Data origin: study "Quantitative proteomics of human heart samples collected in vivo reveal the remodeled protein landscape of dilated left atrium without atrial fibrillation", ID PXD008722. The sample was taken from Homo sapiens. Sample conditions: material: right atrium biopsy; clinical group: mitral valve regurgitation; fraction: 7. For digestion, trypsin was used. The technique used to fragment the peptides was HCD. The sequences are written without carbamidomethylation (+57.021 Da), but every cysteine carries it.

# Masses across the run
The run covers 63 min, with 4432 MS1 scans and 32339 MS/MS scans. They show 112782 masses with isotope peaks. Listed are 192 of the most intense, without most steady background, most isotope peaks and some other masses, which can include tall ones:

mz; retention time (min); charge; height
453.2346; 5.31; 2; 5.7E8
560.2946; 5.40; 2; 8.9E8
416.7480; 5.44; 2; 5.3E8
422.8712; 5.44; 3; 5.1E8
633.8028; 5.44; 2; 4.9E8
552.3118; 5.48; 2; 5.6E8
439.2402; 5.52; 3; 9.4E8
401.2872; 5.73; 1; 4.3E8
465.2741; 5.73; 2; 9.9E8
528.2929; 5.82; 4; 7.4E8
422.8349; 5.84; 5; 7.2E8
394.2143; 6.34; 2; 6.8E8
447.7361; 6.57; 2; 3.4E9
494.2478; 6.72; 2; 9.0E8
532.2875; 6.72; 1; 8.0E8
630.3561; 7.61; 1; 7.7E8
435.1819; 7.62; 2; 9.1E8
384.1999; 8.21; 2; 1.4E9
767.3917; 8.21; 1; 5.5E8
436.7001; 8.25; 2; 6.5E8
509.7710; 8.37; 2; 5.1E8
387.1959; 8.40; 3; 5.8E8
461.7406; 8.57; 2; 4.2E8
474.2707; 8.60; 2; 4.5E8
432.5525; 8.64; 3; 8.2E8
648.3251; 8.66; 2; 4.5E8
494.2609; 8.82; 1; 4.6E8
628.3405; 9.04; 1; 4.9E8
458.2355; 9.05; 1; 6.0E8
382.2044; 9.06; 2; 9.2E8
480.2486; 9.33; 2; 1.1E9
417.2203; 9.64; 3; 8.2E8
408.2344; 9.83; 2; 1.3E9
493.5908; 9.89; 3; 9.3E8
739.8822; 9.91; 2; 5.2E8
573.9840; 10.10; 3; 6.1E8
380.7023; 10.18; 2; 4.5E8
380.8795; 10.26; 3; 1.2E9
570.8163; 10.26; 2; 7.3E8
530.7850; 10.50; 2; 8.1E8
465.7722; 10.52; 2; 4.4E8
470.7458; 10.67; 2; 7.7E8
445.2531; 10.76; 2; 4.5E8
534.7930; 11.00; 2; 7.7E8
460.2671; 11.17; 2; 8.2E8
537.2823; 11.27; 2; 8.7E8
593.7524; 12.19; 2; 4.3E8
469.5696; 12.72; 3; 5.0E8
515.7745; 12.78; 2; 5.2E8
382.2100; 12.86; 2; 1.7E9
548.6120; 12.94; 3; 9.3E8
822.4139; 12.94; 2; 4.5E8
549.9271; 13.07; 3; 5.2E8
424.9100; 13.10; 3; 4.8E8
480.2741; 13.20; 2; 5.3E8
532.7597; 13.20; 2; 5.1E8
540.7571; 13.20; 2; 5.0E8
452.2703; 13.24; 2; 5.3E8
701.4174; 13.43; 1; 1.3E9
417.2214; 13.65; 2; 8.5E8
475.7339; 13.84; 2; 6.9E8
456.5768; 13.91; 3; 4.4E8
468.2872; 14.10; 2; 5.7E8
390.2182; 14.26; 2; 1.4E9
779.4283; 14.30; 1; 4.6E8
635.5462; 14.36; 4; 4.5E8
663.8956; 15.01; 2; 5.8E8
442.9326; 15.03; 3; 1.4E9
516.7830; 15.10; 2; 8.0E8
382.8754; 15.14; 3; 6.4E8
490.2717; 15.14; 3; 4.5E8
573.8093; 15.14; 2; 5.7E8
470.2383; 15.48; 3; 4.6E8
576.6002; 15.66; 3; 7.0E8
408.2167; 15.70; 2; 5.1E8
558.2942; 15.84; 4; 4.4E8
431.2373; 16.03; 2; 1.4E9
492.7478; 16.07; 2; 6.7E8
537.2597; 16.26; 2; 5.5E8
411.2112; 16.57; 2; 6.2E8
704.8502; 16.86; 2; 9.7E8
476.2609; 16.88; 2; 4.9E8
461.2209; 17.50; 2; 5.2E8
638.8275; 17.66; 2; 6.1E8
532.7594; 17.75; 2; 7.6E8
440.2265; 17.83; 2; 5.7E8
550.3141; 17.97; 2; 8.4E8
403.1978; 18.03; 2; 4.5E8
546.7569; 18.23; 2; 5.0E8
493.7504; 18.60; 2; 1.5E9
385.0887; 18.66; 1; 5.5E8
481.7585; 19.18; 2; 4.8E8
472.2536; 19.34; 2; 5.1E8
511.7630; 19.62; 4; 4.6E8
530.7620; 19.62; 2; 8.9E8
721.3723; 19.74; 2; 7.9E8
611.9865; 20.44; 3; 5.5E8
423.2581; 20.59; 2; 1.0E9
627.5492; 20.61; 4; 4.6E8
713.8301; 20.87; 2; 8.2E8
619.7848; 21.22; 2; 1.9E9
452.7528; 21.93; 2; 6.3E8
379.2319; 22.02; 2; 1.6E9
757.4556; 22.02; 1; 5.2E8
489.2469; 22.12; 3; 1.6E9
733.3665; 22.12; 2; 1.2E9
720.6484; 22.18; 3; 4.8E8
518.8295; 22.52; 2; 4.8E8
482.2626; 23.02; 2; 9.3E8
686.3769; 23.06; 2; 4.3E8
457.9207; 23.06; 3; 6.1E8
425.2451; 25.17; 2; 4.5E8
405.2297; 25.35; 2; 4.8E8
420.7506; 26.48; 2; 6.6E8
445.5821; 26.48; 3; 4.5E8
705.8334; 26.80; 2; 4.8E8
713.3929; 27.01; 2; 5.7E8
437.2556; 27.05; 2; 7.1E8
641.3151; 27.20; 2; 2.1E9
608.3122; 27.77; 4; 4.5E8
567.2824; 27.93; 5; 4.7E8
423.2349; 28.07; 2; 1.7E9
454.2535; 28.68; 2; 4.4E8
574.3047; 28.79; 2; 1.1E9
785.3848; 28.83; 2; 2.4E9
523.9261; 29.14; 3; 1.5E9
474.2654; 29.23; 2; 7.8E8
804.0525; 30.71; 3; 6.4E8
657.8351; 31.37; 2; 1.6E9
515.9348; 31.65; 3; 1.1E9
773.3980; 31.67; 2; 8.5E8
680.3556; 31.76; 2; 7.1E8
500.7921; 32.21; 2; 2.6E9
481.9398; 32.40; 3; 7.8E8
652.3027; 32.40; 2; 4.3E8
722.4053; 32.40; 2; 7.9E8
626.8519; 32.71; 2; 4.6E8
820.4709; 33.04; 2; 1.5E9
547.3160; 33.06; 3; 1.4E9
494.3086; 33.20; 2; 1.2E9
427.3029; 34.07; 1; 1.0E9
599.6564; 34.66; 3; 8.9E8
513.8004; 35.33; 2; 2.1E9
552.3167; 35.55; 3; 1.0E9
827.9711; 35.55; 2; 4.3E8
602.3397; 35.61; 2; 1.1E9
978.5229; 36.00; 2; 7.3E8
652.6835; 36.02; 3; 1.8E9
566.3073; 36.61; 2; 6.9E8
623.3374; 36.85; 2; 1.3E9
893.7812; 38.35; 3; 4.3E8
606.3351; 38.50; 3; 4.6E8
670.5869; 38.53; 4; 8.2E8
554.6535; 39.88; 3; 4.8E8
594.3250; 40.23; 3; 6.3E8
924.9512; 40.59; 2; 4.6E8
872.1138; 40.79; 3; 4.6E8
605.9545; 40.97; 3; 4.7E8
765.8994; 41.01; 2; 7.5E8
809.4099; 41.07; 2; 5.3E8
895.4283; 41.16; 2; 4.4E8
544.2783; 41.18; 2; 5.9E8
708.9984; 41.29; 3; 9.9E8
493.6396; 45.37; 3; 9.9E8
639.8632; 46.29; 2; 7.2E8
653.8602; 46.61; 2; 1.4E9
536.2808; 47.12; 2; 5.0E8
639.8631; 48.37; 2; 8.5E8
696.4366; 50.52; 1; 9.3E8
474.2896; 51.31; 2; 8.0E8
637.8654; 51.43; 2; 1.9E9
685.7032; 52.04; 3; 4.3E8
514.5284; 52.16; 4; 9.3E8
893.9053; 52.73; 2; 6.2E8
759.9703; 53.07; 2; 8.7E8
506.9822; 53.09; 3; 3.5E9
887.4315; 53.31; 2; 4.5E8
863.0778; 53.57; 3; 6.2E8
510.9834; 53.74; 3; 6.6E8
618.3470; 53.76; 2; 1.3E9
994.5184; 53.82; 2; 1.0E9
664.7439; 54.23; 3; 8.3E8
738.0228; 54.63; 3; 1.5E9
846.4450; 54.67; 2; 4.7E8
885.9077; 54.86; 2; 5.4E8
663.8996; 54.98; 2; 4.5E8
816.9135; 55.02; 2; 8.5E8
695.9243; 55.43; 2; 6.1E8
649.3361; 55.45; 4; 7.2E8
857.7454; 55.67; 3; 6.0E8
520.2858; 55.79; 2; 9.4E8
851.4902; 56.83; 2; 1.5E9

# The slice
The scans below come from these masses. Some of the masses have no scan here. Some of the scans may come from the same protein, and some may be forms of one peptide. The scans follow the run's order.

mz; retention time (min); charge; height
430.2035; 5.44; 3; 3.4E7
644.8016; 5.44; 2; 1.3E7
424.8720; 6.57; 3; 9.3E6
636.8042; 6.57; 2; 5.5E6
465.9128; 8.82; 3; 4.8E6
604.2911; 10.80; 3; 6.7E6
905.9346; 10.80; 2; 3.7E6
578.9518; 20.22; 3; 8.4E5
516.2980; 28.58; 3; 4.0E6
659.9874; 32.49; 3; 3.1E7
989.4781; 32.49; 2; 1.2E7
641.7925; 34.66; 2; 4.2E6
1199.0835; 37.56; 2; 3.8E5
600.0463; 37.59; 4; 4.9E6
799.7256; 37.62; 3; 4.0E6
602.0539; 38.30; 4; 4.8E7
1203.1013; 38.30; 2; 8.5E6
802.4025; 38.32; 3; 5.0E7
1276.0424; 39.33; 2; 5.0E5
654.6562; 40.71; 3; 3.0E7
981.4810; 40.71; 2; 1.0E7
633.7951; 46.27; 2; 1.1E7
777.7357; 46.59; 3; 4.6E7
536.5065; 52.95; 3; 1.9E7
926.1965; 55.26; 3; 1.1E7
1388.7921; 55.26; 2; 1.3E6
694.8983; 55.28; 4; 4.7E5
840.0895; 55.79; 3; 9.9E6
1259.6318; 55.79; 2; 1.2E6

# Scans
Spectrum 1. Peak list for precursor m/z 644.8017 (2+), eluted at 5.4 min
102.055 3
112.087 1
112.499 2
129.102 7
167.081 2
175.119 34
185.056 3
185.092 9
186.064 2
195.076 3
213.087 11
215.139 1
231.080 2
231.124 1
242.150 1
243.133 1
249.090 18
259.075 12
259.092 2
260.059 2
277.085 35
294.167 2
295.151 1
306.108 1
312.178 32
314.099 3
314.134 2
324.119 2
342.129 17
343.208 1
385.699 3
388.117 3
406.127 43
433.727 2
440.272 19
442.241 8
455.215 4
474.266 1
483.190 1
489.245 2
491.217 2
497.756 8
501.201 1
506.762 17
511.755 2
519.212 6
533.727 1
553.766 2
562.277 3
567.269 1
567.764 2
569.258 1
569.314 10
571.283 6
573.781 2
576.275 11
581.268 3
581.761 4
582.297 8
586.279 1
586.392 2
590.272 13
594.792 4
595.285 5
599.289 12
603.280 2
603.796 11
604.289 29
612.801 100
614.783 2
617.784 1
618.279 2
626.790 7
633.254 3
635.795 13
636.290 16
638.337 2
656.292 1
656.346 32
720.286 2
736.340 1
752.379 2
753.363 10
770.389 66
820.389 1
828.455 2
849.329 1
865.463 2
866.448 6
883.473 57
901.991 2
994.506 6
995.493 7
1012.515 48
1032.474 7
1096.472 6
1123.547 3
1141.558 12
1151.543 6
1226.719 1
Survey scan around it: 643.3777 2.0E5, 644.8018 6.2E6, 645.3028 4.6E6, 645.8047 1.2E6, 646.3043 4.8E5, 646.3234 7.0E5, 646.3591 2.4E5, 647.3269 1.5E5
Identified fragments:
175.119  y1 +R
312.178  y2 +H
440.272  y3 +K
569.314  y4 +E
656.346  y5 +S
770.389  y6 +N
385.699  y6^2+
883.473  y7 +L
442.241  y7^2+
1012.515  y8 +E
506.762  y8^2+
1141.558  y9 +E
571.283  y9^2+
277.085  b2 +M(+15.99)E
406.127  b3 +E
519.212  b4 +L
633.254  b5 +N
720.286  b6 +S
849.329  b7 +E
294.167  y2-18
295.151  y2-17
638.337  y5-18
752.379  y6-18
753.363  y6-17
865.463  y7-18
866.448  y7-17
433.727  y7-17^2+
994.506  y8-18
995.493  y8-17
497.756  y8-18^2+
1123.547  y9-18
562.277  y9-18^2+
213.087  b2-64
259.075  b2-18
342.129  b3-64
388.117  b3-18
455.215  b4-64
501.201  b4-18
569.258  b5-64
656.292  b6-64
1096.472  b9-18
249.090  a2
491.217  a4
612.801  precursor-64^2+
635.795  precursor-18^2+
636.290  precursor-17^2+
215.139  EL-28 internal
243.133  EL internal
259.092  EE internal
102.055  immonium E
112.087  immonium R-17
Leading candidate: M(+15.99)EELNSEKHR
Certainty: 0.99
Alternative assignments: n/a
Source protein: Glycogen debranching enzyme (AGL, P35573)

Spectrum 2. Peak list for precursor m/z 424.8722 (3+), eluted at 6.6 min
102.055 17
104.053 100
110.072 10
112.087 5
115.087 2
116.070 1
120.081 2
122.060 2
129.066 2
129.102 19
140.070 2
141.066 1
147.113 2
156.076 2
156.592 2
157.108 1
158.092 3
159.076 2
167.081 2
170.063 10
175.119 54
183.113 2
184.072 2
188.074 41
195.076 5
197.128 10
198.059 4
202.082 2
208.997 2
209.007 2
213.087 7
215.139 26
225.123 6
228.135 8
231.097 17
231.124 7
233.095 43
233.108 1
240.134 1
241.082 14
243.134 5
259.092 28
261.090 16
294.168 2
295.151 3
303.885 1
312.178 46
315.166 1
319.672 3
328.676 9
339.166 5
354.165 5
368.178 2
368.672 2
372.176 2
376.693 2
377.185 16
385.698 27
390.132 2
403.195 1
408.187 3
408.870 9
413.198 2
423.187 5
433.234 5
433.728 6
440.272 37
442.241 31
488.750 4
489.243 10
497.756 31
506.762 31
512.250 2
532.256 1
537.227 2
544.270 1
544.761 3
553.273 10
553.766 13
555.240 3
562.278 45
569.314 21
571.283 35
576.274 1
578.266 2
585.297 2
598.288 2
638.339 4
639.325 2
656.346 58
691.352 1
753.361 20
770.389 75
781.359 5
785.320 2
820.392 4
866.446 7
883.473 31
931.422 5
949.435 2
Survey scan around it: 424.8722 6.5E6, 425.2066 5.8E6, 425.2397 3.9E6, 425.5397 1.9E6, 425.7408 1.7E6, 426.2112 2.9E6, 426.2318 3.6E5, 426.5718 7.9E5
Compared with scan 1, this peptide measures about 15.99 Da lighter. Recurring here: that scan's y4, y5, y6, y6^2+, y7, y7^2+, y8^2+ and y9^2+. Shifted by that mass: that scan's b2 to 261.090, b3 to 390.132.
Identified fragments:
175.119  y1 +R
312.178  y2 +H
156.592  y2^2+
440.272  y3 +K
569.314  y4 +E
656.346  y5 +S
328.676  y5^2+
770.389  y6 +N
385.698  y6^2+
883.473  y7 +L
442.241  y7^2+
506.762  y8^2+ +E
571.283  y9^2+ +E
261.090  b2 +ME
390.132  b3 +E
157.108  y1-18
158.092  y1-17
294.168  y2-18
295.151  y2-17
638.339  y5-18
639.325  y5-17
319.672  y5-18^2+
753.361  y6-17
376.693  y6-18^2+
377.185  y6-17^2+
866.446  y7-17
433.234  y7-18^2+
433.728  y7-17^2+
497.756  y8-18^2+
562.278  y9-18^2+
233.095  a2
184.072  NS-18 internal
202.082  NS internal
215.139  EL-28 internal
225.123  EL-18 internal
228.135  LN internal
231.097  EE-28 internal
241.082  EE-18 internal
243.134  EL internal
259.092  EE internal
315.166  LNS internal
354.165  EEL-18 internal
372.176  EEL internal
102.055  immonium E
104.053  immonium M
110.072  immonium H
112.087  immonium R-17
Leading candidate: MEELNSEKHR
Certainty: 0.99
Alternative assignments: n/a
Source protein: Glycogen debranching enzyme (AGL, P35573)

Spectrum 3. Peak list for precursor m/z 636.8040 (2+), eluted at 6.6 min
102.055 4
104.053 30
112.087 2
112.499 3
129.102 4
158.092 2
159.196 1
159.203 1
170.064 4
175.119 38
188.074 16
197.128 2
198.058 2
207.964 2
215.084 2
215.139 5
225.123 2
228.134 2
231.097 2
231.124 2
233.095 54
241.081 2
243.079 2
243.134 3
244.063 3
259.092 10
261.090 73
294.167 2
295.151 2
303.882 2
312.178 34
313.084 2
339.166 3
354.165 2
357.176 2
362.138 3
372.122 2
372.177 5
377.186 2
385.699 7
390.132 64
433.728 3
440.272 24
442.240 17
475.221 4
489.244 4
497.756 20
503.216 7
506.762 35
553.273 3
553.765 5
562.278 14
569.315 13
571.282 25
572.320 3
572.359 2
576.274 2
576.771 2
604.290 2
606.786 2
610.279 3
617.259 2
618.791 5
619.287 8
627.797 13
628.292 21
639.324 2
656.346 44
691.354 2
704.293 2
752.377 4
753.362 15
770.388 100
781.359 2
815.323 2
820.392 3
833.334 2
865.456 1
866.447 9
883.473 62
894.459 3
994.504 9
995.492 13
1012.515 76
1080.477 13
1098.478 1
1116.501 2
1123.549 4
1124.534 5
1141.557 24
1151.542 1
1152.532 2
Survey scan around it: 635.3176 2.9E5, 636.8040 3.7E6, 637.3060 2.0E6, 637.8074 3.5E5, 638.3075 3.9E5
The same neutral mass as scan 2, at another charge and at about the same time. The peaks in common include that scan's y4, y5, y6, y6^2+, y7, y7^2+, y8^2+ and y9^2+.
Identified fragments:
175.119  y1 +R
312.178  y2 +H
440.272  y3 +K
569.315  y4 +E
656.346  y5 +S
770.388  y6 +N
385.699  y6^2+
883.473  y7 +L
442.240  y7^2+
1012.515  y8 +E
506.762  y8^2+
1141.557  y9 +E
571.282  y9^2+
261.090  b2 +ME
390.132  b3 +E
503.216  b4 +L
617.259  b5 +N
704.293  b6 +S
833.334  b7 +E
1098.478  b9 +KH
158.092  y1-17
294.167  y2-18
295.151  y2-17
639.324  y5-17
752.377  y6-18
753.362  y6-17
377.186  y6-17^2+
865.456  y7-18
866.447  y7-17
433.728  y7-17^2+
994.504  y8-18
995.492  y8-17
497.756  y8-18^2+
1123.549  y9-18
1124.534  y9-17
562.278  y9-18^2+
243.079  b2-18
372.122  b3-18
815.323  b7-18
1080.477  b9-18
233.095  a2
362.138  a3
475.221  a4
627.797  precursor-18^2+
628.292  precursor-17^2+
215.139  EL-28 internal
225.123  EL-18 internal
228.134  LN internal
231.097  EE-28 internal
241.081  EE-18 internal
243.134  EL internal
259.092  EE internal
339.166  ELN-18 internal
354.165  EEL-18 internal
357.176  ELN internal
372.177  EEL internal
102.055  immonium E
104.053  immonium M
112.087  immonium R-17
Leading candidate: MEELNSEKHR
Certainty: 0.99
Alternative assignments: n/a
Source protein: Glycogen debranching enzyme (AGL, P35573)

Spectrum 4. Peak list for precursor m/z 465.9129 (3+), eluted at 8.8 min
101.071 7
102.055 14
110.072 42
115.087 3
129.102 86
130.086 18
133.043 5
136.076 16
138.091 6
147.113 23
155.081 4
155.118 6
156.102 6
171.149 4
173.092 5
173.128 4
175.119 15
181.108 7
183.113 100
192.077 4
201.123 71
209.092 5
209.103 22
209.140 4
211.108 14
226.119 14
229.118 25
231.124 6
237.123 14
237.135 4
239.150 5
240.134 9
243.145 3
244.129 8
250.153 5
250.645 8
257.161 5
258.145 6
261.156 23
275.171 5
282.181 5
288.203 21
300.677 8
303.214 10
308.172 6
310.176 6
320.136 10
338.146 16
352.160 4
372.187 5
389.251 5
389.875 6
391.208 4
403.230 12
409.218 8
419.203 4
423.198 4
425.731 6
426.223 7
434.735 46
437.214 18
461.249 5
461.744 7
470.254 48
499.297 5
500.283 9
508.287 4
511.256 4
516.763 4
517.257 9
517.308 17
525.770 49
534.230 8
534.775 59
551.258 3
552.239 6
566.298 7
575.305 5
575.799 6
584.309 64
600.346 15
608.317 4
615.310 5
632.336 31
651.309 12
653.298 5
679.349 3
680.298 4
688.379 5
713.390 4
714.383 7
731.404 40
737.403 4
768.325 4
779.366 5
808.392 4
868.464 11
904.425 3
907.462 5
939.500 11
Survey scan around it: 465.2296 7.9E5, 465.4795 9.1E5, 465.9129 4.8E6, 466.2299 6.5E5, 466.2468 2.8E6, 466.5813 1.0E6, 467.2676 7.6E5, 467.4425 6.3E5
Identified fragments:
147.113  y1 +K
261.156  y2 +N
389.251  y3 +K
517.308  y4 +Q
632.336  y5 +D
731.404  y6 +V
868.464  y7 +H
434.735  y7^2+
939.500  y8 +A
470.254  y8^2+
534.775  y9^2+ +E
584.309  y10^2+ +V
389.875  y10^3+
229.118  b2 +EV
129.102  y1-18
130.086  y1-17
243.145  y2-18
244.129  y2-17
499.297  y4-18
500.283  y4-17
250.645  y4-17^2+
615.310  y5-17
713.390  y6-18
714.383  y6-17
425.731  y7-18^2+
426.223  y7-17^2+
461.249  y8-18^2+
461.744  y8-17^2+
525.770  y9-18^2+
575.305  y10-18^2+
575.799  y10-17^2+
211.108  b2-18
310.176  b3-18
102.055  a1
201.123  a2
181.108  AH-28 internal
209.103  AH internal
209.140  HV-28 internal
237.135  HV internal
257.161  QK internal
308.172  AHV internal
320.136  EAH-18 internal
338.146  EAH internal
352.160  HVD internal
372.187  DQK internal
423.198  AHVD internal
437.214  VEAH internal
101.071  immonium Q
110.072  immonium H
Leading candidate: EVVEAHVDQKNK
Certainty: 0.99
Alternative assignments: n/a
Source protein: Glutamine amidotransferase-like class 1 domain-containing protein 3, mitochondrial (GATD3, P0DPI2)

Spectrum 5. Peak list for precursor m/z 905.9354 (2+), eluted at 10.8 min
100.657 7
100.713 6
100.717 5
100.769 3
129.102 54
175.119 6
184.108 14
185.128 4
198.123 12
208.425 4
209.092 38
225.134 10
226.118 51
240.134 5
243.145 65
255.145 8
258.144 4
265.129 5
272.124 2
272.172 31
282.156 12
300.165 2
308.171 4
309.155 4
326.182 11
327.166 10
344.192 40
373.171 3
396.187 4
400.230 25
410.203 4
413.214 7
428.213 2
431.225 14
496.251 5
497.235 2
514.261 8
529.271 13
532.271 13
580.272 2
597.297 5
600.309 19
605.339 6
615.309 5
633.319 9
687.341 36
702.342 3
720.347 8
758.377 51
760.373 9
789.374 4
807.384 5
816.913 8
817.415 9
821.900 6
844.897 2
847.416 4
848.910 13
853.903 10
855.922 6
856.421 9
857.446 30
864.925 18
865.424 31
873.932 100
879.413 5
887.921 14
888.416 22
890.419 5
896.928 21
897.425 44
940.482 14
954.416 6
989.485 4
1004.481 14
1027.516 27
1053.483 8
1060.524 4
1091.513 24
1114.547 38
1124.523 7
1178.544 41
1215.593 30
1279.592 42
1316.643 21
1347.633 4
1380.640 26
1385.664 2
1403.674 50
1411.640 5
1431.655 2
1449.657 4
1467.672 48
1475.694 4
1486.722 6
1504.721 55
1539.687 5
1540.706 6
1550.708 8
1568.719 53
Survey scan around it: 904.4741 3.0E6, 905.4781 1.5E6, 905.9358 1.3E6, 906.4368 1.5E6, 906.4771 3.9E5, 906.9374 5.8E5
Identified fragments:
175.119  y1 +R
272.172  y2 +P
400.230  y3 +Q
529.271  y4 +E
600.309  y5 +A
687.341  y6 +S
758.377  y7 +A
857.446  y8 +V
1004.481  y9 +M(+15.99)
1091.513  y10 +S
1178.544  y11 +S
1279.592  y12 +T
1380.640  y13 +T
1467.672  y14 +S
1568.719  y15 +T
848.910  y16^2+ +K
243.145  b2 +NK
344.192  b3 +T
431.225  b4 +S
532.271  b5 +T
633.319  b6 +T
720.347  b7 +S
807.384  b8 +S
954.416  b9 +M(+15.99)
1053.483  b10 +V
1124.523  b11 +A
1411.640  b14 +SAE
1539.687  b15 +Q
255.145  y2-17
940.482  y9-64
1027.516  y10-64
1114.547  y11-64
1215.593  y12-64
1316.643  y13-64
1403.674  y14-64
1449.657  y14-18
1504.721  y15-64
1550.708  y15-18
816.913  y16-64^2+
225.134  b2-18
226.118  b2-17
326.182  b3-18
327.166  b3-17
413.214  b4-18
514.261  b5-18
615.309  b6-18
702.342  b7-18
789.374  b8-18
890.419  b9-64
989.485  b10-64
1060.524  b11-64
1347.633  b14-64
1475.694  b15-64
873.932  precursor-64^2+
896.928  precursor-18^2+
897.425  precursor-17^2+
240.134  VAS-18 internal
258.144  VAS internal
817.415  y16-64^2+ isotope
Leading candidate: NKTSTTSSM(+15.99)VASAEQPR
Certainty: 0.99
Alternative assignments: n/a
Source protein: Protein phosphatase inhibitor 2 family member B (PPP1R2B, Q6NXS1) (or a close relative)

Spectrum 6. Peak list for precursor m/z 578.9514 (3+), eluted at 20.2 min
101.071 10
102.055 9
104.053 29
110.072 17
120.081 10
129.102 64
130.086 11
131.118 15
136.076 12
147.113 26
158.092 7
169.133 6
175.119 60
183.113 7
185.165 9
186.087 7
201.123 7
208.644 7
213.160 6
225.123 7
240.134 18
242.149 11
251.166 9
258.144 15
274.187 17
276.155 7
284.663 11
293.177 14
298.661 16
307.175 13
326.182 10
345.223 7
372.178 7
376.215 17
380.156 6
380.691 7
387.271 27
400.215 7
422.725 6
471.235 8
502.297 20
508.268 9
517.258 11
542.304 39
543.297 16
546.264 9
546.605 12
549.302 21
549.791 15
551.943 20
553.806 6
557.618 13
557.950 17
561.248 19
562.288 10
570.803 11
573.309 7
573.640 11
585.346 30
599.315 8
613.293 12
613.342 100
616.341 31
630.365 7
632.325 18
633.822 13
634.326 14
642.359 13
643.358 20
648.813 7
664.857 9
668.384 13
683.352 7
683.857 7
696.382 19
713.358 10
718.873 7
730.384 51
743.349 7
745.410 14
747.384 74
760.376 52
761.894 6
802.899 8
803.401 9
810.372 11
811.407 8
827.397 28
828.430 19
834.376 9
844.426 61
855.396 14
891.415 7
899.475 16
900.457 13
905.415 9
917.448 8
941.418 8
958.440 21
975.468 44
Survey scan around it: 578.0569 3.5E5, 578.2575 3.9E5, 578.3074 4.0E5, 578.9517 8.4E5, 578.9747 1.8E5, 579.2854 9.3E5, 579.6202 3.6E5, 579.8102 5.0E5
Identified fragments:
175.119  y1 +R
274.187  y2 +V
387.271  y3 +L
502.297  y4 +D
616.341  y5 +N
730.384  y6 +N
844.426  y7 +N
975.468  y8 +M
542.304  b5
613.342  b6 +A
307.175  b6^2+
760.376  b7 +M(+15.99)
380.691  b7^2+
891.415  b8 +M
158.092  y1-17
599.315  y5-17
713.358  y6-17
827.397  y7-17
958.440  y8-17
298.661  b6-17^2+
696.382  b7-64
743.349  b7-17
372.178  b7-17^2+
585.346  a6
557.618  precursor-64^3+
185.165  LV-28 internal
186.087  NA internal
213.160  LV internal
104.053  immonium M
557.950  precursor-64^3+ isotope
Leading candidate: LRASNAM(+15.99)MNNNDLVR
Certainty: 0.99
Alternative assignments: n/a
Source protein: Tropomodulin-1 (TMOD1, P28289)

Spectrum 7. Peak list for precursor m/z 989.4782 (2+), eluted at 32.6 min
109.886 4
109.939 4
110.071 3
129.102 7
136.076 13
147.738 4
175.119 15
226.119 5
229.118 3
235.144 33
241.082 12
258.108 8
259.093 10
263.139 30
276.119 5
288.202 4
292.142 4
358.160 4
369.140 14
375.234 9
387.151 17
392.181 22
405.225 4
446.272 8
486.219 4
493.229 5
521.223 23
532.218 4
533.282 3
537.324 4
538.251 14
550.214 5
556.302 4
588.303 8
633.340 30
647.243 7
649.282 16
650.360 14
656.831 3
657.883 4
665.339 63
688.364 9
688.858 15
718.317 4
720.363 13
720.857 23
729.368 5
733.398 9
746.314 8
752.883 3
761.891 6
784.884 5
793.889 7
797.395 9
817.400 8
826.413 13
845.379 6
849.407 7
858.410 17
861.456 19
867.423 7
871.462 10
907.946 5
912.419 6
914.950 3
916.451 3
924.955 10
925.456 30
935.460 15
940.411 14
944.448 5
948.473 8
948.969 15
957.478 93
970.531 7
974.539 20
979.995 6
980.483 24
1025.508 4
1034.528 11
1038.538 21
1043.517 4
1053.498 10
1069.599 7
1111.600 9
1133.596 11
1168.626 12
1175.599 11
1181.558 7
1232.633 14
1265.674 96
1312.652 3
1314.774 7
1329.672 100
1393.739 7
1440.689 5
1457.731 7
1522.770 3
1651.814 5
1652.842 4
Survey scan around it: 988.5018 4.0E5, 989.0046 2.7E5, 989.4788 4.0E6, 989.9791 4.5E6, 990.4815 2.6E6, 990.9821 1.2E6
Identified fragments:
175.119  y1 +R
288.202  y2 +I
375.234  y3 +S
446.272  y4 +A
650.360  y6 +GF
797.395  y7 +M(+15.99)
925.456  y8 +Q
1038.538  y9 +L
1175.599  y10 +H
588.303  y10^2+
1329.672  y12 +PG
665.339  y12^2+
1457.731  y13 +Q
729.368  y13^2+
793.889  y14^2+ +E
858.410  y15^2+ +E
907.946  y16^2+ +V
263.139  b2 +YV
392.181  b3 +E
521.223  b4 +E
649.282  b5 +Q
940.411  b8 +PGH
1053.498  b9 +L
1181.558  b10 +Q
633.340  y6-17
733.398  y7-64
861.456  y8-64
974.539  y9-64
1111.600  y10-64
556.302  y10-64^2+
1168.626  y11-64
1265.674  y12-64
1312.652  y12-17
656.831  y12-17^2+
1393.739  y13-64
720.363  y13-18^2+
720.857  y13-17^2+
1522.770  y14-64
761.891  y14-64^2+
784.884  y14-18^2+
1651.814  y15-64
826.413  y15-64^2+
849.407  y15-18^2+
235.144  a2
493.229  a4
912.419  a8
1025.508  a9
957.478  precursor-64^2+
226.119  QP internal
229.118  VE internal
241.082  EE-18 internal
258.108  EQ internal
259.093  EE internal
292.142  PGH internal
358.160  VEE internal
369.140  EEQ-18 internal
387.151  EEQ internal
405.225  PGHL internal
486.219  VEEQ internal
533.282  PGHLQ internal
110.071  immonium H
136.076  immonium Y
Leading candidate: YVEEQPGHLQM(+15.99)GFASIR
Certainty: 0.99
Alternative assignments: n/a
Source protein: MICOS complex subunit MIC27 (APOOL, Q6UXV4)

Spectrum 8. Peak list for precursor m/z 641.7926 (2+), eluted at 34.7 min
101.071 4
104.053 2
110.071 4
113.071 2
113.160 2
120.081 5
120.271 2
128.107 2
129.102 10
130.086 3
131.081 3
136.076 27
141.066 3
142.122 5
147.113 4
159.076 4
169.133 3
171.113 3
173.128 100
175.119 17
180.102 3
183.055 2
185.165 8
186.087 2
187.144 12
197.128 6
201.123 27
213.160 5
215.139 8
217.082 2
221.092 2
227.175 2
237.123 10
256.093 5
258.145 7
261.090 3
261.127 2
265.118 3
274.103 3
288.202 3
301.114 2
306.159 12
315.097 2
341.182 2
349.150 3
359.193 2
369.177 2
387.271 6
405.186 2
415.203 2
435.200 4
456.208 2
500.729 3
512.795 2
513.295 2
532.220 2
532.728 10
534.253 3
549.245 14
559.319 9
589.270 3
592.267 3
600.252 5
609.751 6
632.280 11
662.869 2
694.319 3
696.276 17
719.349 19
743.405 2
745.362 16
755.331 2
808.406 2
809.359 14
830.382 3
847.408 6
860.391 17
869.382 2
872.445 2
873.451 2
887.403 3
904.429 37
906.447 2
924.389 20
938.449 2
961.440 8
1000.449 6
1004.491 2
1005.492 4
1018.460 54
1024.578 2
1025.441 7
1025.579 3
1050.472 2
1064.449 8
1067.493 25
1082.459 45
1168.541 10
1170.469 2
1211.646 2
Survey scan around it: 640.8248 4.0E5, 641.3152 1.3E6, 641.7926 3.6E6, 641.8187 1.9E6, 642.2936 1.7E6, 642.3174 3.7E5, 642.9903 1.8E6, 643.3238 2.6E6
Identified fragments:
175.119  y1 +R
306.159  y2 +M
435.200  y3 +E
549.245  y4 +N
696.276  y5 +M(+15.99)
809.359  y6 +L
405.186  y6^2+
924.389  y7 +D
1025.441  y8 +T
1082.459  y9 +G
201.123  b2 +SL
258.145  b3 +G
359.193  b4 +T
532.220  y4-17
632.280  y5-64
745.362  y6-64
860.391  y7-64
961.440  y8-64
1018.460  y9-64
1064.449  y9-18
532.728  y9-18^2+
589.270  y10-18^2+
341.182  b4-18
456.208  b5-18
173.128  a2
131.081  GT-28 internal
141.066  GT-18 internal
159.076  GT internal
171.113  LG internal
217.082  TD internal
256.093  GTD-18 internal
261.090  EM internal
261.127  LM(+15.99) internal
274.103  GTD internal
104.053  immonium M
Leading candidate: SLGTDLM(+15.99)NEMR
Certainty: 0.99
Alternative assignments: n/a
Source protein: Integrin beta-1 (ITGB1, P05556)
Probably mixed in: ITYGQCGDVLR, 2+, precursor 641.32. Ions: b2 215.139, y2 288.202, y3 387.271, y5 559.319, y6 719.349, y7 847.408, y8 904.429, y9 1067.493, y10 1168.541

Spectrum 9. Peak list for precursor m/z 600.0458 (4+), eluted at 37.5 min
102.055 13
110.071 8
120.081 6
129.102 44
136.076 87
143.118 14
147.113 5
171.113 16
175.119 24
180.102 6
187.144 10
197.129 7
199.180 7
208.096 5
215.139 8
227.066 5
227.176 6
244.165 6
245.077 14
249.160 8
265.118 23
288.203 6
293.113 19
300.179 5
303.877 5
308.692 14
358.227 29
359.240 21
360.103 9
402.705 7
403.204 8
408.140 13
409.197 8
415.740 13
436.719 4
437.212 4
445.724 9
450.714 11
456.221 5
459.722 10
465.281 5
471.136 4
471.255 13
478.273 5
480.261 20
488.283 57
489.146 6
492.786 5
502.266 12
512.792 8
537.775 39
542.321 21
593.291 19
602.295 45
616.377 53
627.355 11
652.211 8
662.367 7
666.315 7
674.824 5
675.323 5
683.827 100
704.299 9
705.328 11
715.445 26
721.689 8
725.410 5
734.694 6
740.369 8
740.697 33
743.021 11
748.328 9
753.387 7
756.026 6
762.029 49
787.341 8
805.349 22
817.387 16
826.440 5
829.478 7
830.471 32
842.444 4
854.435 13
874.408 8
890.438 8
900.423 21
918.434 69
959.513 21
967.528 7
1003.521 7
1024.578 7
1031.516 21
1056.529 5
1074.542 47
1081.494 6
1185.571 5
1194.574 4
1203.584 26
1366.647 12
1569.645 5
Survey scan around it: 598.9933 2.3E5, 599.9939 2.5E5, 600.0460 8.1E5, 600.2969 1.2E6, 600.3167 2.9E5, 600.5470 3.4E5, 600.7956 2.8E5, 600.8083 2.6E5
Identified fragments:
175.119  y1 +R
288.203  y2 +I
359.240  y3 +A
488.283  y4 +E
616.377  y5 +K
308.692  y5^2+
715.445  y6 +V
358.227  y6^2+
830.471  y7 +D
415.740  y7^2+
959.513  y8 +E
480.261  y8^2+
1074.542  y9 +D
537.775  y9^2+
1203.584  y10 +E
602.295  y10^2+
1366.647  y11 +Y
683.827  y11^2+
456.221  y11^3+
740.369  y12^2+ +I
705.328  y17^3+
743.021  y18^3+ +L
762.029  y19^3+ +G
171.113  b2 +LG
817.387  b7
409.197  b7^2+
918.434  b8 +T
459.722  b8^2+
1031.516  b9 +I
1194.574  b10 +Y
471.255  y4-17
300.179  y5-17^2+
1056.529  y9-18
1185.571  y10-18
593.291  y10-18^2+
674.824  y11-18^2+
753.387  b7-64
854.435  b8-64
900.423  b8-18
450.714  b8-18^2+
143.118  a2
890.438  a8
1003.521  a9
187.144  TI-28 internal
197.129  TI-18 internal
215.139  TI internal
227.066  ED-18 internal
245.077  ED internal
265.118  YE-28 internal
293.113  YE internal
360.103  DED internal
408.140  YED internal
489.146  EDED internal
102.055  immonium E
136.076  immonium Y
675.323  y11-18^2+ isotope
Leading candidate: LGLM(+15.99)RDDTIYEDEDVKEAIR
Certainty: 0.99
Alternative assignments: n/a
Source protein: Cytochrome b-c1 complex subunit 7 (UQCRB, P14927)

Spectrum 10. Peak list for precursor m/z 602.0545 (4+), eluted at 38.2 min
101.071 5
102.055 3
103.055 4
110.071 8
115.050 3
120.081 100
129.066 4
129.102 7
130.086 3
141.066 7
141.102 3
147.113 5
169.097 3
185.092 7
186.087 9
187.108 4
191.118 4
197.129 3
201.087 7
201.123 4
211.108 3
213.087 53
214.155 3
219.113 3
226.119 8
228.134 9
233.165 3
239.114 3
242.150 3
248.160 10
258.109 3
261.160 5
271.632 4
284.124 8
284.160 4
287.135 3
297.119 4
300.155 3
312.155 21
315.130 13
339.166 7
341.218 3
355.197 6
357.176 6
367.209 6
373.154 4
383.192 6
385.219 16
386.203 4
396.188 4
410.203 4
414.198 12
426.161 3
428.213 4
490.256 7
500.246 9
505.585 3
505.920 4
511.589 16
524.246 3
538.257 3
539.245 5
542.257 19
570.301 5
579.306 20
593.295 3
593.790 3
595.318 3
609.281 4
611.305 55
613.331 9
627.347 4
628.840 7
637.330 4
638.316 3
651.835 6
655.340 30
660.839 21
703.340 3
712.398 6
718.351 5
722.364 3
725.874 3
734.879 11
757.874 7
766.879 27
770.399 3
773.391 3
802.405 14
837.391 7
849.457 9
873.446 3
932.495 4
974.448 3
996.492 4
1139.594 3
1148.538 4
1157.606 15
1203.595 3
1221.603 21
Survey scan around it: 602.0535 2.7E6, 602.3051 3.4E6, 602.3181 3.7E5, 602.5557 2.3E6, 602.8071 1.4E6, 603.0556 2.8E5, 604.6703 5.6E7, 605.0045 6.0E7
Identified fragments:
147.113  y1 +K
248.160  y2 +T
385.219  y3 +H
500.246  y4 +D
613.331  y5 +I
712.398  y6 +V
849.457  y7 +H
996.492  y8 +M(+15.99)
1221.603  y10 +PQ
611.305  y10^2+
660.839  y11^2+ +V
718.351  y12^2+ +D
766.879  y13^2+ +P
511.589  y13^3+
115.050  b2 +GG
186.087  b3 +A
315.130  b4 +E
414.198  b5 +V
542.257  b6 +Q
655.340  b7 +I
802.405  b8 +F
873.446  b9 +A
129.102  y1-18
130.086  y1-17
367.209  y3-18
595.318  y5-18
932.495  y8-64
1157.606  y10-64
1203.595  y10-18
579.306  y10-64^2+
628.840  y11-64^2+
651.835  y11-18^2+
734.879  y13-64^2+
757.874  y13-18^2+
297.119  b4-18
396.188  b5-18
524.246  b6-18
637.330  b7-18
638.316  b7-17
287.135  a4
386.203  a5
627.347  a7
129.066  GA internal
141.102  AP-28 internal
169.097  AP internal
185.092  PD-28 internal
191.118  FA-28 internal
197.129  VP internal
201.087  AE internal
213.087  PD internal
214.155  QI-28 internal
219.113  FA internal
226.119  PQ internal
228.134  VQ internal
233.165  IF-28 internal
239.114  HT internal
242.150  QI internal
258.109  GAE internal
261.160  IF internal
284.124  APD internal
300.155  AEV internal
312.155  PDV internal
339.166  EVQ-18 internal
341.218  VQI internal
357.176  EVQ internal
373.154  PQM(+15.99) internal
383.192  APDV internal
428.213  AEVQ internal
609.281  PQM(+15.99)HV internal
722.364  PQM(+15.99)HVI internal
101.071  immonium Q
102.055  immonium E
110.071  immonium H
120.081  immonium F
Leading candidate: GGAEVQIFAPDVPQM(+15.99)HVIDHTK
Certainty: 0.99
Alternative assignments: n/a
Source protein: Glutamine amidotransferase-like class 1 domain-containing protein 3, mitochondrial (GATD3, P0DPI2)

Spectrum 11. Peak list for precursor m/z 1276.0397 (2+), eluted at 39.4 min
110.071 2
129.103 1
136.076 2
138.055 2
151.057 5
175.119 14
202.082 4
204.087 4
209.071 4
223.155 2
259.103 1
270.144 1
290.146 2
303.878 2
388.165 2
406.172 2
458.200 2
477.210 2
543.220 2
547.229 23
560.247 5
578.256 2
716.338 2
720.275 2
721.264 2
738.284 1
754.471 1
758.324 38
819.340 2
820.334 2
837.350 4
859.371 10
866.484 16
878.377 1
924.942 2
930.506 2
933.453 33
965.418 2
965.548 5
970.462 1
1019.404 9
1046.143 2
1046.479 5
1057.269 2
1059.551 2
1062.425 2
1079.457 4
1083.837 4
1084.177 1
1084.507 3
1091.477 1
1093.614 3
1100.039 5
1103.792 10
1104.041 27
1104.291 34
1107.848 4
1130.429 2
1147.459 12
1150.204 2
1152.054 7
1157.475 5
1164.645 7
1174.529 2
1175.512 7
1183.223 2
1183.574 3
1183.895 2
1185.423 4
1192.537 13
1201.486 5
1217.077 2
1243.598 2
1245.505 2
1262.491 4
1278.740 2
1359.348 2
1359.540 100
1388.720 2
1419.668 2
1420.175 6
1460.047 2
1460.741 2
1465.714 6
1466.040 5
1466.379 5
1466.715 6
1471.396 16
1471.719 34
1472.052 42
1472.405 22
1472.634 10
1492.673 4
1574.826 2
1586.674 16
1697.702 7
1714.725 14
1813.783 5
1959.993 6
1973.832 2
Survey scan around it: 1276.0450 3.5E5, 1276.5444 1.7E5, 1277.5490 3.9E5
Identified fragments:
175.119  y1 +R
290.146  y2 +D
547.229  y4 +PC
758.324  y6 +PN
859.371  y7 +T
1019.404  y8 +C
1147.459  y9 +Q
1262.491  y10 +D
1359.540  y11 +P
1472.634  y12 +L
1586.674  y13 +N
1714.725  y14 +Q
1813.783  y15 +V
1973.832  y16 +C
1175.512  y20^2+
202.082  b2 +NS
259.103  b3 +G
406.172  b4 +F
477.210  b5 +A
578.256  b6 +T
738.284  b7 +C
837.350  b8 +V
965.418  b9 +Q
1079.457  b10 +N
1192.537  b11 +L
1130.429  y9-17
1697.702  y14-17
388.165  b4-18
560.247  b6-18
720.275  b7-18
721.264  b7-17
819.340  b8-18
820.334  b8-17
1062.425  b10-17
1174.529  b11-18
Leading candidate: NSGFATCVQNLPDQCTPNPCDR
Certainty: 0.99
Alternative assignments: n/a
Source protein: Growth arrest-specific protein 6 (GAS6, Q14393)

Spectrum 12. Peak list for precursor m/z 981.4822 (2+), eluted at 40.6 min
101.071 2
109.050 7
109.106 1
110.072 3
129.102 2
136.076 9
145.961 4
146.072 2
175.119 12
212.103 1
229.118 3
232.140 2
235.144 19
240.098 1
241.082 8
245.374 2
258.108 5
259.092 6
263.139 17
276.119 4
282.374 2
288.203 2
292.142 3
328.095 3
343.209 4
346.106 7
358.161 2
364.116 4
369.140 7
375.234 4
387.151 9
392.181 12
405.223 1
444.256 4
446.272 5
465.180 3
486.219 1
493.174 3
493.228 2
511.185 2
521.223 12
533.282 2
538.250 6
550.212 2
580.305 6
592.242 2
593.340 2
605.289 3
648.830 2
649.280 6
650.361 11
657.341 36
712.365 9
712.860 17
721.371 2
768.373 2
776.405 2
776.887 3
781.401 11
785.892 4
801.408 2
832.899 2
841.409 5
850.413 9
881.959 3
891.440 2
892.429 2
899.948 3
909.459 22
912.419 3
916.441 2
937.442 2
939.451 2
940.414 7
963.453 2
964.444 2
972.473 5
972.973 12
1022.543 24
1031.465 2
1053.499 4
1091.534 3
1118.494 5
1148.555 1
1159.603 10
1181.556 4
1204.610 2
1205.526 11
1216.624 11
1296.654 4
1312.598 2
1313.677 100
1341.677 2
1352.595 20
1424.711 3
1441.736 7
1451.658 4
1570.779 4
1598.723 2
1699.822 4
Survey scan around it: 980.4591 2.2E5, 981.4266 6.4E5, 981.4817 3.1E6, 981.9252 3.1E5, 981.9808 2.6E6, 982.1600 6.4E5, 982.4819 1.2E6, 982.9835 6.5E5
Compared with scan 7, this peptide measures about 15.99 Da lighter. Recurring here: that scan's b8, b9, b10, y1, y2, y3, y4 and y6. Moved by the same mass, divided by the ion's charge: scan 7's y7 to 781.401, y8 to 909.459, y9 to 1022.543, y10 to 1159.603, y10^2+ to 580.305.
Identified fragments:
175.119  y1 +R
288.203  y2 +I
375.234  y3 +S
446.272  y4 +A
593.340  y5 +F
650.361  y6 +G
781.401  y7 +M
909.459  y8 +Q
1022.543  y9 +L
1159.603  y10 +H
580.305  y10^2+
1216.624  y11 +G
1313.677  y12 +P
657.341  y12^2+
1441.736  y13 +Q
721.371  y13^2+
1570.779  y14 +E
785.892  y14^2+
1699.822  y15 +E
850.413  y15^2+
899.948  y16^2+ +V
263.139  b2 +YV
392.181  b3 +E
521.223  b4 +E
649.280  b5 +Q
940.414  b8 +PGH
1053.499  b9 +L
1181.556  b10 +Q
1312.598  b11 +M
892.429  y8-17
1296.654  y12-17
648.830  y12-17^2+
1424.711  y13-17
712.365  y13-18^2+
712.860  y13-17^2+
776.887  y14-18^2+
841.409  y15-18^2+
1352.595  b12-17
235.144  a2
493.228  a4
912.419  a8
972.473  precursor-18^2+
972.973  precursor-17^2+
229.118  VE internal
240.098  EQ-18 internal
241.082  EE-18 internal
258.108  EQ internal
259.092  EE internal
292.142  PGH internal
358.161  VEE internal
369.140  EEQ-18 internal
387.151  EEQ internal
405.223  PGHL internal
486.219  VEEQ internal
533.282  PGHLQ internal
101.071  immonium Q
110.072  immonium H
136.076  immonium Y
Leading candidate: YVEEQPGHLQMGFASIR
Certainty: 0.99
Alternative assignments: n/a
Source protein: MICOS complex subunit MIC27 (APOOL, Q6UXV4)

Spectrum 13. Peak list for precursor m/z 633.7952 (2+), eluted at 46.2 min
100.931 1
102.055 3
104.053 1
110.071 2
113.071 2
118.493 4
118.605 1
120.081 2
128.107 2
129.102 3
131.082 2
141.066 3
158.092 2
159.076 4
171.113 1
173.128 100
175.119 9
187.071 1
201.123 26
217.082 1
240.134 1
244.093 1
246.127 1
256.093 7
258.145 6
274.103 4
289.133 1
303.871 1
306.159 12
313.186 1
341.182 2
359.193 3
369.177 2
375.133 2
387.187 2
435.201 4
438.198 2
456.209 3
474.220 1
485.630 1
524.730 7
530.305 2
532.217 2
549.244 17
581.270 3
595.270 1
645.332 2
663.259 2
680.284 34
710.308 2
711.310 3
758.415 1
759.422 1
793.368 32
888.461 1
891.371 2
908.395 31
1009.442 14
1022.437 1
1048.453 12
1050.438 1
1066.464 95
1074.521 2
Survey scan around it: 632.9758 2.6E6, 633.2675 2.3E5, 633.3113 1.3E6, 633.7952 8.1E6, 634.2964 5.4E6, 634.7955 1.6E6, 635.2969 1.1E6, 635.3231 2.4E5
Compared with scan 8, this peptide measures about 15.99 Da lighter. The peaks in common include that scan's b2, b3, b4, y1, y2, y3 and y4. Moved by the same mass: scan 8's y5 to 680.284, y6 to 793.368, y7 to 908.395, y8 to 1009.442, y9 to 1066.464.
Identified fragments:
175.119  y1 +R
306.159  y2 +M
435.201  y3 +E
549.244  y4 +N
680.284  y5 +M
793.368  y6 +L
908.395  y7 +D
1009.442  y8 +T
1066.464  y9 +G
201.123  b2 +SL
258.145  b3 +G
359.193  b4 +T
474.220  b5 +D
158.092  y1-17
289.133  y2-17
532.217  y4-17
663.259  y5-17
891.371  y7-17
1048.453  y9-18
524.730  y9-18^2+
581.270  y10-18^2+
240.134  b3-18
341.182  b4-18
456.209  b5-18
173.128  a2
131.082  GT-28 internal
141.066  GT-18 internal
159.076  GT internal
171.113  LG internal
217.082  TD internal
244.093  NE internal
256.093  GTD-18 internal
274.103  GTD internal
375.133  MNE internal
387.187  LGTD internal
102.055  immonium E
104.053  immonium M
Leading candidate: SLGTDLMNEMR
Certainty: 0.99
Alternative assignments: n/a
Source protein: Integrin beta-1 (ITGB1, P05556)

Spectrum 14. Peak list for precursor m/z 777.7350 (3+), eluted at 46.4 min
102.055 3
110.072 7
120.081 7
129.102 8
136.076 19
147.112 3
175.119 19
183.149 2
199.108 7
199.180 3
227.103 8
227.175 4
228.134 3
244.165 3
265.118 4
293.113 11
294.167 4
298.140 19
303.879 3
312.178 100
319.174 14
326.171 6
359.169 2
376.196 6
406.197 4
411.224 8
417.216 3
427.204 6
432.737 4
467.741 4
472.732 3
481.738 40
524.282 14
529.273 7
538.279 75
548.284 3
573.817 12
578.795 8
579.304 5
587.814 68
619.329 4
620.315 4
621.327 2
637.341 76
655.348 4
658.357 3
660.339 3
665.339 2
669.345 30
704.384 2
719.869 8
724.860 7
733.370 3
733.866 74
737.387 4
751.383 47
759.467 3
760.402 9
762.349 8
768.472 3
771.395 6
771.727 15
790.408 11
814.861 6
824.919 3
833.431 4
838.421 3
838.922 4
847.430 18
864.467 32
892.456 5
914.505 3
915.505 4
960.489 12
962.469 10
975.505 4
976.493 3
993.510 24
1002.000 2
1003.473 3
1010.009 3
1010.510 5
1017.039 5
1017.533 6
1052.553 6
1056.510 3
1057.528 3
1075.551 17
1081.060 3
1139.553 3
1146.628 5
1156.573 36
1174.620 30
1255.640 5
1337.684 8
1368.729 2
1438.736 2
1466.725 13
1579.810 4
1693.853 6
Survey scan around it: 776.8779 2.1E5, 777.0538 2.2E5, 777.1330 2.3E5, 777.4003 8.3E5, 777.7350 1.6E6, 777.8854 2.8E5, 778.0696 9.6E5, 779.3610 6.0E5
Identified fragments: -
Leading candidate: no reliable match

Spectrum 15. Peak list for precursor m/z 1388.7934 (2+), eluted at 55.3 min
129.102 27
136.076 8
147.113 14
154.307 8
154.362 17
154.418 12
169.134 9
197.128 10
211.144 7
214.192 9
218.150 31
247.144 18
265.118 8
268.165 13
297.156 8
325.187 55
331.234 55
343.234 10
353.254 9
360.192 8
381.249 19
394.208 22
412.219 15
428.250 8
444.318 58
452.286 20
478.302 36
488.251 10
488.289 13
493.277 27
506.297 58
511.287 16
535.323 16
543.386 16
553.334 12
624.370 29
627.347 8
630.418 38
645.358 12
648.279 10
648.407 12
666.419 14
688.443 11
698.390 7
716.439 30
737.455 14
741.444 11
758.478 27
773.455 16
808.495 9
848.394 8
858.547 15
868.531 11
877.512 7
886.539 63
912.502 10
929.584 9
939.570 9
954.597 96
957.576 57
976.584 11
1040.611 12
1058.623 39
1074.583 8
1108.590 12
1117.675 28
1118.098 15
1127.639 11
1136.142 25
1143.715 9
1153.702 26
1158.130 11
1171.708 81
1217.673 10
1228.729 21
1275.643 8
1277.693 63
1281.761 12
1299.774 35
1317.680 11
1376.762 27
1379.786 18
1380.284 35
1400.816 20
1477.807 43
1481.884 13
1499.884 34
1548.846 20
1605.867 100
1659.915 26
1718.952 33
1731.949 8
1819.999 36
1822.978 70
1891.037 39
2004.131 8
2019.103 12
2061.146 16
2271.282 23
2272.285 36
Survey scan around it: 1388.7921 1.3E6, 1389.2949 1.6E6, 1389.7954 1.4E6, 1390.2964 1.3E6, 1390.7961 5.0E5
Identified fragments:
147.113  y1 +K
218.150  y2 +A
331.234  y3 +I
444.318  y4 +I
543.386  y5 +V
630.418  y6 +S
758.478  y7 +Q
954.597  y9 +PV
1277.693  y11 +CY
1376.762  y12 +V
1477.807  y13 +T
1548.846  y14 +A
1605.867  y15 +G
1718.952  y16 +L
1819.999  y17 +T
1891.037  y18 +A
2004.131  y19 +L
2061.146  y20 +G
2271.282  y22 +PL
1136.142  y22^2+
1217.673  y23^2+ +Y
343.234  b3 +KIT
506.297  b4 +Y
716.439  b6 +PL
773.455  b7 +G
886.539  b8 +L
957.576  b9 +A
1058.623  b10 +T
1171.708  b11 +L
1228.729  b12 +G
1299.774  b13 +A
1400.816  b14 +T
1499.884  b15 +V
1659.915  b16 +C
1822.978  b17 +Y
2019.103  b19 +PV
129.102  y1-18
741.444  y7-17
1127.639  y22-17^2+
488.289  b4-18
868.531  b8-18
939.570  b9-18
1040.611  b10-18
1153.702  b11-18
1281.761  b13-18
1481.884  b15-18
1108.590  b21-18^2+
1158.130  b22-18^2+
214.192  a2
478.302  a4
688.443  a6
858.547  a8
929.584  a9
1143.715  a11
1379.786  precursor-18^2+
1380.284  precursor-17^2+
169.134  PV-28 internal
197.128  PV internal
211.144  PL internal
265.118  TY internal
268.165  PLG internal
325.187  PVQ internal
360.192  YPV internal
381.249  PLGL internal
412.219  PVQS internal
428.250  QSVI internal
452.286  PLGLA internal
488.251  YPVQ internal
511.287  PVQSV internal
553.334  PLGLAT internal
624.370  PVQSVI internal
136.076  immonium Y
2272.285  y22 isotope
Leading candidate: KITYPLGLATLGATVCYPVQSVIIAK
Certainty: 0.99
Alternative assignments: n/a
Source protein: MICOS complex subunit MIC27 (APOOL, Q6UXV4)

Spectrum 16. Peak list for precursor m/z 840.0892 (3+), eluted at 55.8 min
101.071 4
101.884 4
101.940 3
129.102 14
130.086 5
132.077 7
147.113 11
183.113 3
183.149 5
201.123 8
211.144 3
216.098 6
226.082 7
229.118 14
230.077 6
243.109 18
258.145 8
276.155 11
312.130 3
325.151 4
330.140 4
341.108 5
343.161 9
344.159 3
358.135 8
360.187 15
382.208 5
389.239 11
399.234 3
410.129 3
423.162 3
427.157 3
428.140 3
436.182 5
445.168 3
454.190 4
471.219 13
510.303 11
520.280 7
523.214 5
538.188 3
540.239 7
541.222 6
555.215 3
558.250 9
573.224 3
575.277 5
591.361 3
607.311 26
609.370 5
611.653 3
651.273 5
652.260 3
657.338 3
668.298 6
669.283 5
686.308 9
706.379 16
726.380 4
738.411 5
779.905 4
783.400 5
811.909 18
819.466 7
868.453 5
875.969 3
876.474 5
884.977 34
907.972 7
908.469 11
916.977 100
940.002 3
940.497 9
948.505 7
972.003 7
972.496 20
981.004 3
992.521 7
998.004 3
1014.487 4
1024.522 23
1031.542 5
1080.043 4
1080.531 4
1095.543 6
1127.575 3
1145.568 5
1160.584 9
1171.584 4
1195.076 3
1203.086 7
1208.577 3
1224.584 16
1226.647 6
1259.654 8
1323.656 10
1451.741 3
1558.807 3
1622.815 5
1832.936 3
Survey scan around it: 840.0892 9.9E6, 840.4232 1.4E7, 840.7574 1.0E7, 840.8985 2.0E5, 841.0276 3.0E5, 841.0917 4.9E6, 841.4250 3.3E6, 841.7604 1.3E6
Identified fragments:
147.113  y1 +K
276.155  y2 +E
389.239  y3 +L
520.280  y4 +M
607.311  y5 +S
706.379  y6 +V
819.466  y7 +I
948.505  y8 +E
1095.543  y9 +M(+15.99)
1224.584  y10 +E
1323.656  y11 +V
1451.741  y12 +K
726.380  y12^2+
783.400  y13^2+ +N
1622.815  y14 +G
811.909  y14^2+
868.453  y15^2+ +L
1832.936  y16 +P
916.977  y16^2+
981.004  y17^2+ +Q
1024.522  y18^2+ +S
1145.568  y20^2+ +NQ
1203.086  y21^2+ +D
229.118  b2 +ID
343.161  b3 +N
471.219  b4 +Q
558.250  b5 +S
686.308  b6 +Q
129.102  y1-18
130.086  y1-17
258.145  y2-18
1031.542  y9-64
1160.584  y10-64
1259.654  y11-64
1558.807  y14-64
779.905  y14-64^2+
884.977  y16-64^2+
907.972  y16-18^2+
908.469  y16-17^2+
972.003  y17-18^2+
972.496  y17-17^2+
992.521  y18-64^2+
1080.043  y19-17^2+
325.151  b3-18
454.190  b4-17
540.239  b5-18
541.222  b5-17
668.298  b6-18
669.283  b6-17
201.123  a2
183.149  PL-28 internal
211.144  PL internal
216.098  QS internal
230.077  DN internal
243.109  NQ internal
312.130  NQS-18 internal
330.140  NQS internal
344.159  QSQ internal
358.135  DNQ internal
382.208  PLGN internal
399.234  GNKV internal
445.168  DNQS internal
510.303  PLGNK internal
609.370  PLGNKV internal
101.071  immonium Q
Leading candidate: IDNQSQPLGNKVEM(+15.99)EIVSMLEK
Certainty: 0.99
Alternative assignments: n/a
Source protein: Tropomodulin-1 (TMOD1, P28289)

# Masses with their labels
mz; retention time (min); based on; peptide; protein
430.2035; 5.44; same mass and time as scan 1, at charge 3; M(+15.99)EELNSEKHR; AGL
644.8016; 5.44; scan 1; M(+15.99)EELNSEKHR; AGL
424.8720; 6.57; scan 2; MEELNSEKHR; AGL
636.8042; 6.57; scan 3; MEELNSEKHR; AGL
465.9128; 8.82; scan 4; EVVEAHVDQKNK; GATD3
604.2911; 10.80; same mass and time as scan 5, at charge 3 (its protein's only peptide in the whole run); NKTSTTSSM(+15.99)VASAEQPR; PPP1R2B (or a close relative) (rests on one peptide)
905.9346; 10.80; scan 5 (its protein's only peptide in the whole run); NKTSTTSSM(+15.99)VASAEQPR; PPP1R2B (or a close relative) (rests on one peptide)
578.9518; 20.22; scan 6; LRASNAM(+15.99)MNNNDLVR; TMOD1
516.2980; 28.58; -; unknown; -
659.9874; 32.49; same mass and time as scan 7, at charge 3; YVEEQPGHLQM(+15.99)GFASIR; APOOL
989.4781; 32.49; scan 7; YVEEQPGHLQM(+15.99)GFASIR; APOOL
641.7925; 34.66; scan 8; SLGTDLM(+15.99)NEMR; ITGB1
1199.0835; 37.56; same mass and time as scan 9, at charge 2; LGLM(+15.99)RDDTIYEDEDVKEAIR; UQCRB
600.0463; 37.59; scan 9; LGLM(+15.99)RDDTIYEDEDVKEAIR; UQCRB
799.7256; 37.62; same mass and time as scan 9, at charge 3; LGLM(+15.99)RDDTIYEDEDVKEAIR; UQCRB
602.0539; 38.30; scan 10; GGAEVQIFAPDVPQM(+15.99)HVIDHTK; GATD3
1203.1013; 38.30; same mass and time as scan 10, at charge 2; GGAEVQIFAPDVPQM(+15.99)HVIDHTK; GATD3
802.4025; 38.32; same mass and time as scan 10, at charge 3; GGAEVQIFAPDVPQM(+15.99)HVIDHTK; GATD3
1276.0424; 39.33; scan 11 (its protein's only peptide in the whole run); NSGFATCVQNLPDQCTPNPCDR; GAS6 (rests on one peptide)
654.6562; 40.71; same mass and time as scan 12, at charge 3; YVEEQPGHLQMGFASIR; APOOL
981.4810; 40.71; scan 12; YVEEQPGHLQMGFASIR; APOOL
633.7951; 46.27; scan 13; SLGTDLMNEMR; ITGB1
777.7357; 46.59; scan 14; unknown; -
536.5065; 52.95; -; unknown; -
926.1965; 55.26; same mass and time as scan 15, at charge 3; KITYPLGLATLGATVCYPVQSVIIAK; APOOL
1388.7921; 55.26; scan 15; KITYPLGLATLGATVCYPVQSVIIAK; APOOL
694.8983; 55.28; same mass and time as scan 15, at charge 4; KITYPLGLATLGATVCYPVQSVIIAK; APOOL
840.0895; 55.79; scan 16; IDNQSQPLGNKVEM(+15.99)EIVSMLEK; TMOD1
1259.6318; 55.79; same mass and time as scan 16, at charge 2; IDNQSQPLGNKVEM(+15.99)EIVSMLEK; TMOD1

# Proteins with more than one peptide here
- Scans 4 and 10: 2 peptides of Glutamine amidotransferase-like class 1 domain-containing protein 3, mitochondrial (GATD3, P0DPI2). These scans cover residues 73-94 and 224-235 of its 268 residues.
- Scans 6 and 16: 2 peptides of Tropomodulin-1 (TMOD1, P28289). These scans cover residues 287-308 and 326-340 of its 359 residues.
- Scans 7, 12 and 15: 2 peptides of MICOS complex subunit MIC27 (APOOL, Q6UXV4). These scans cover residues 53-69 and 137-162 of its 268 residues.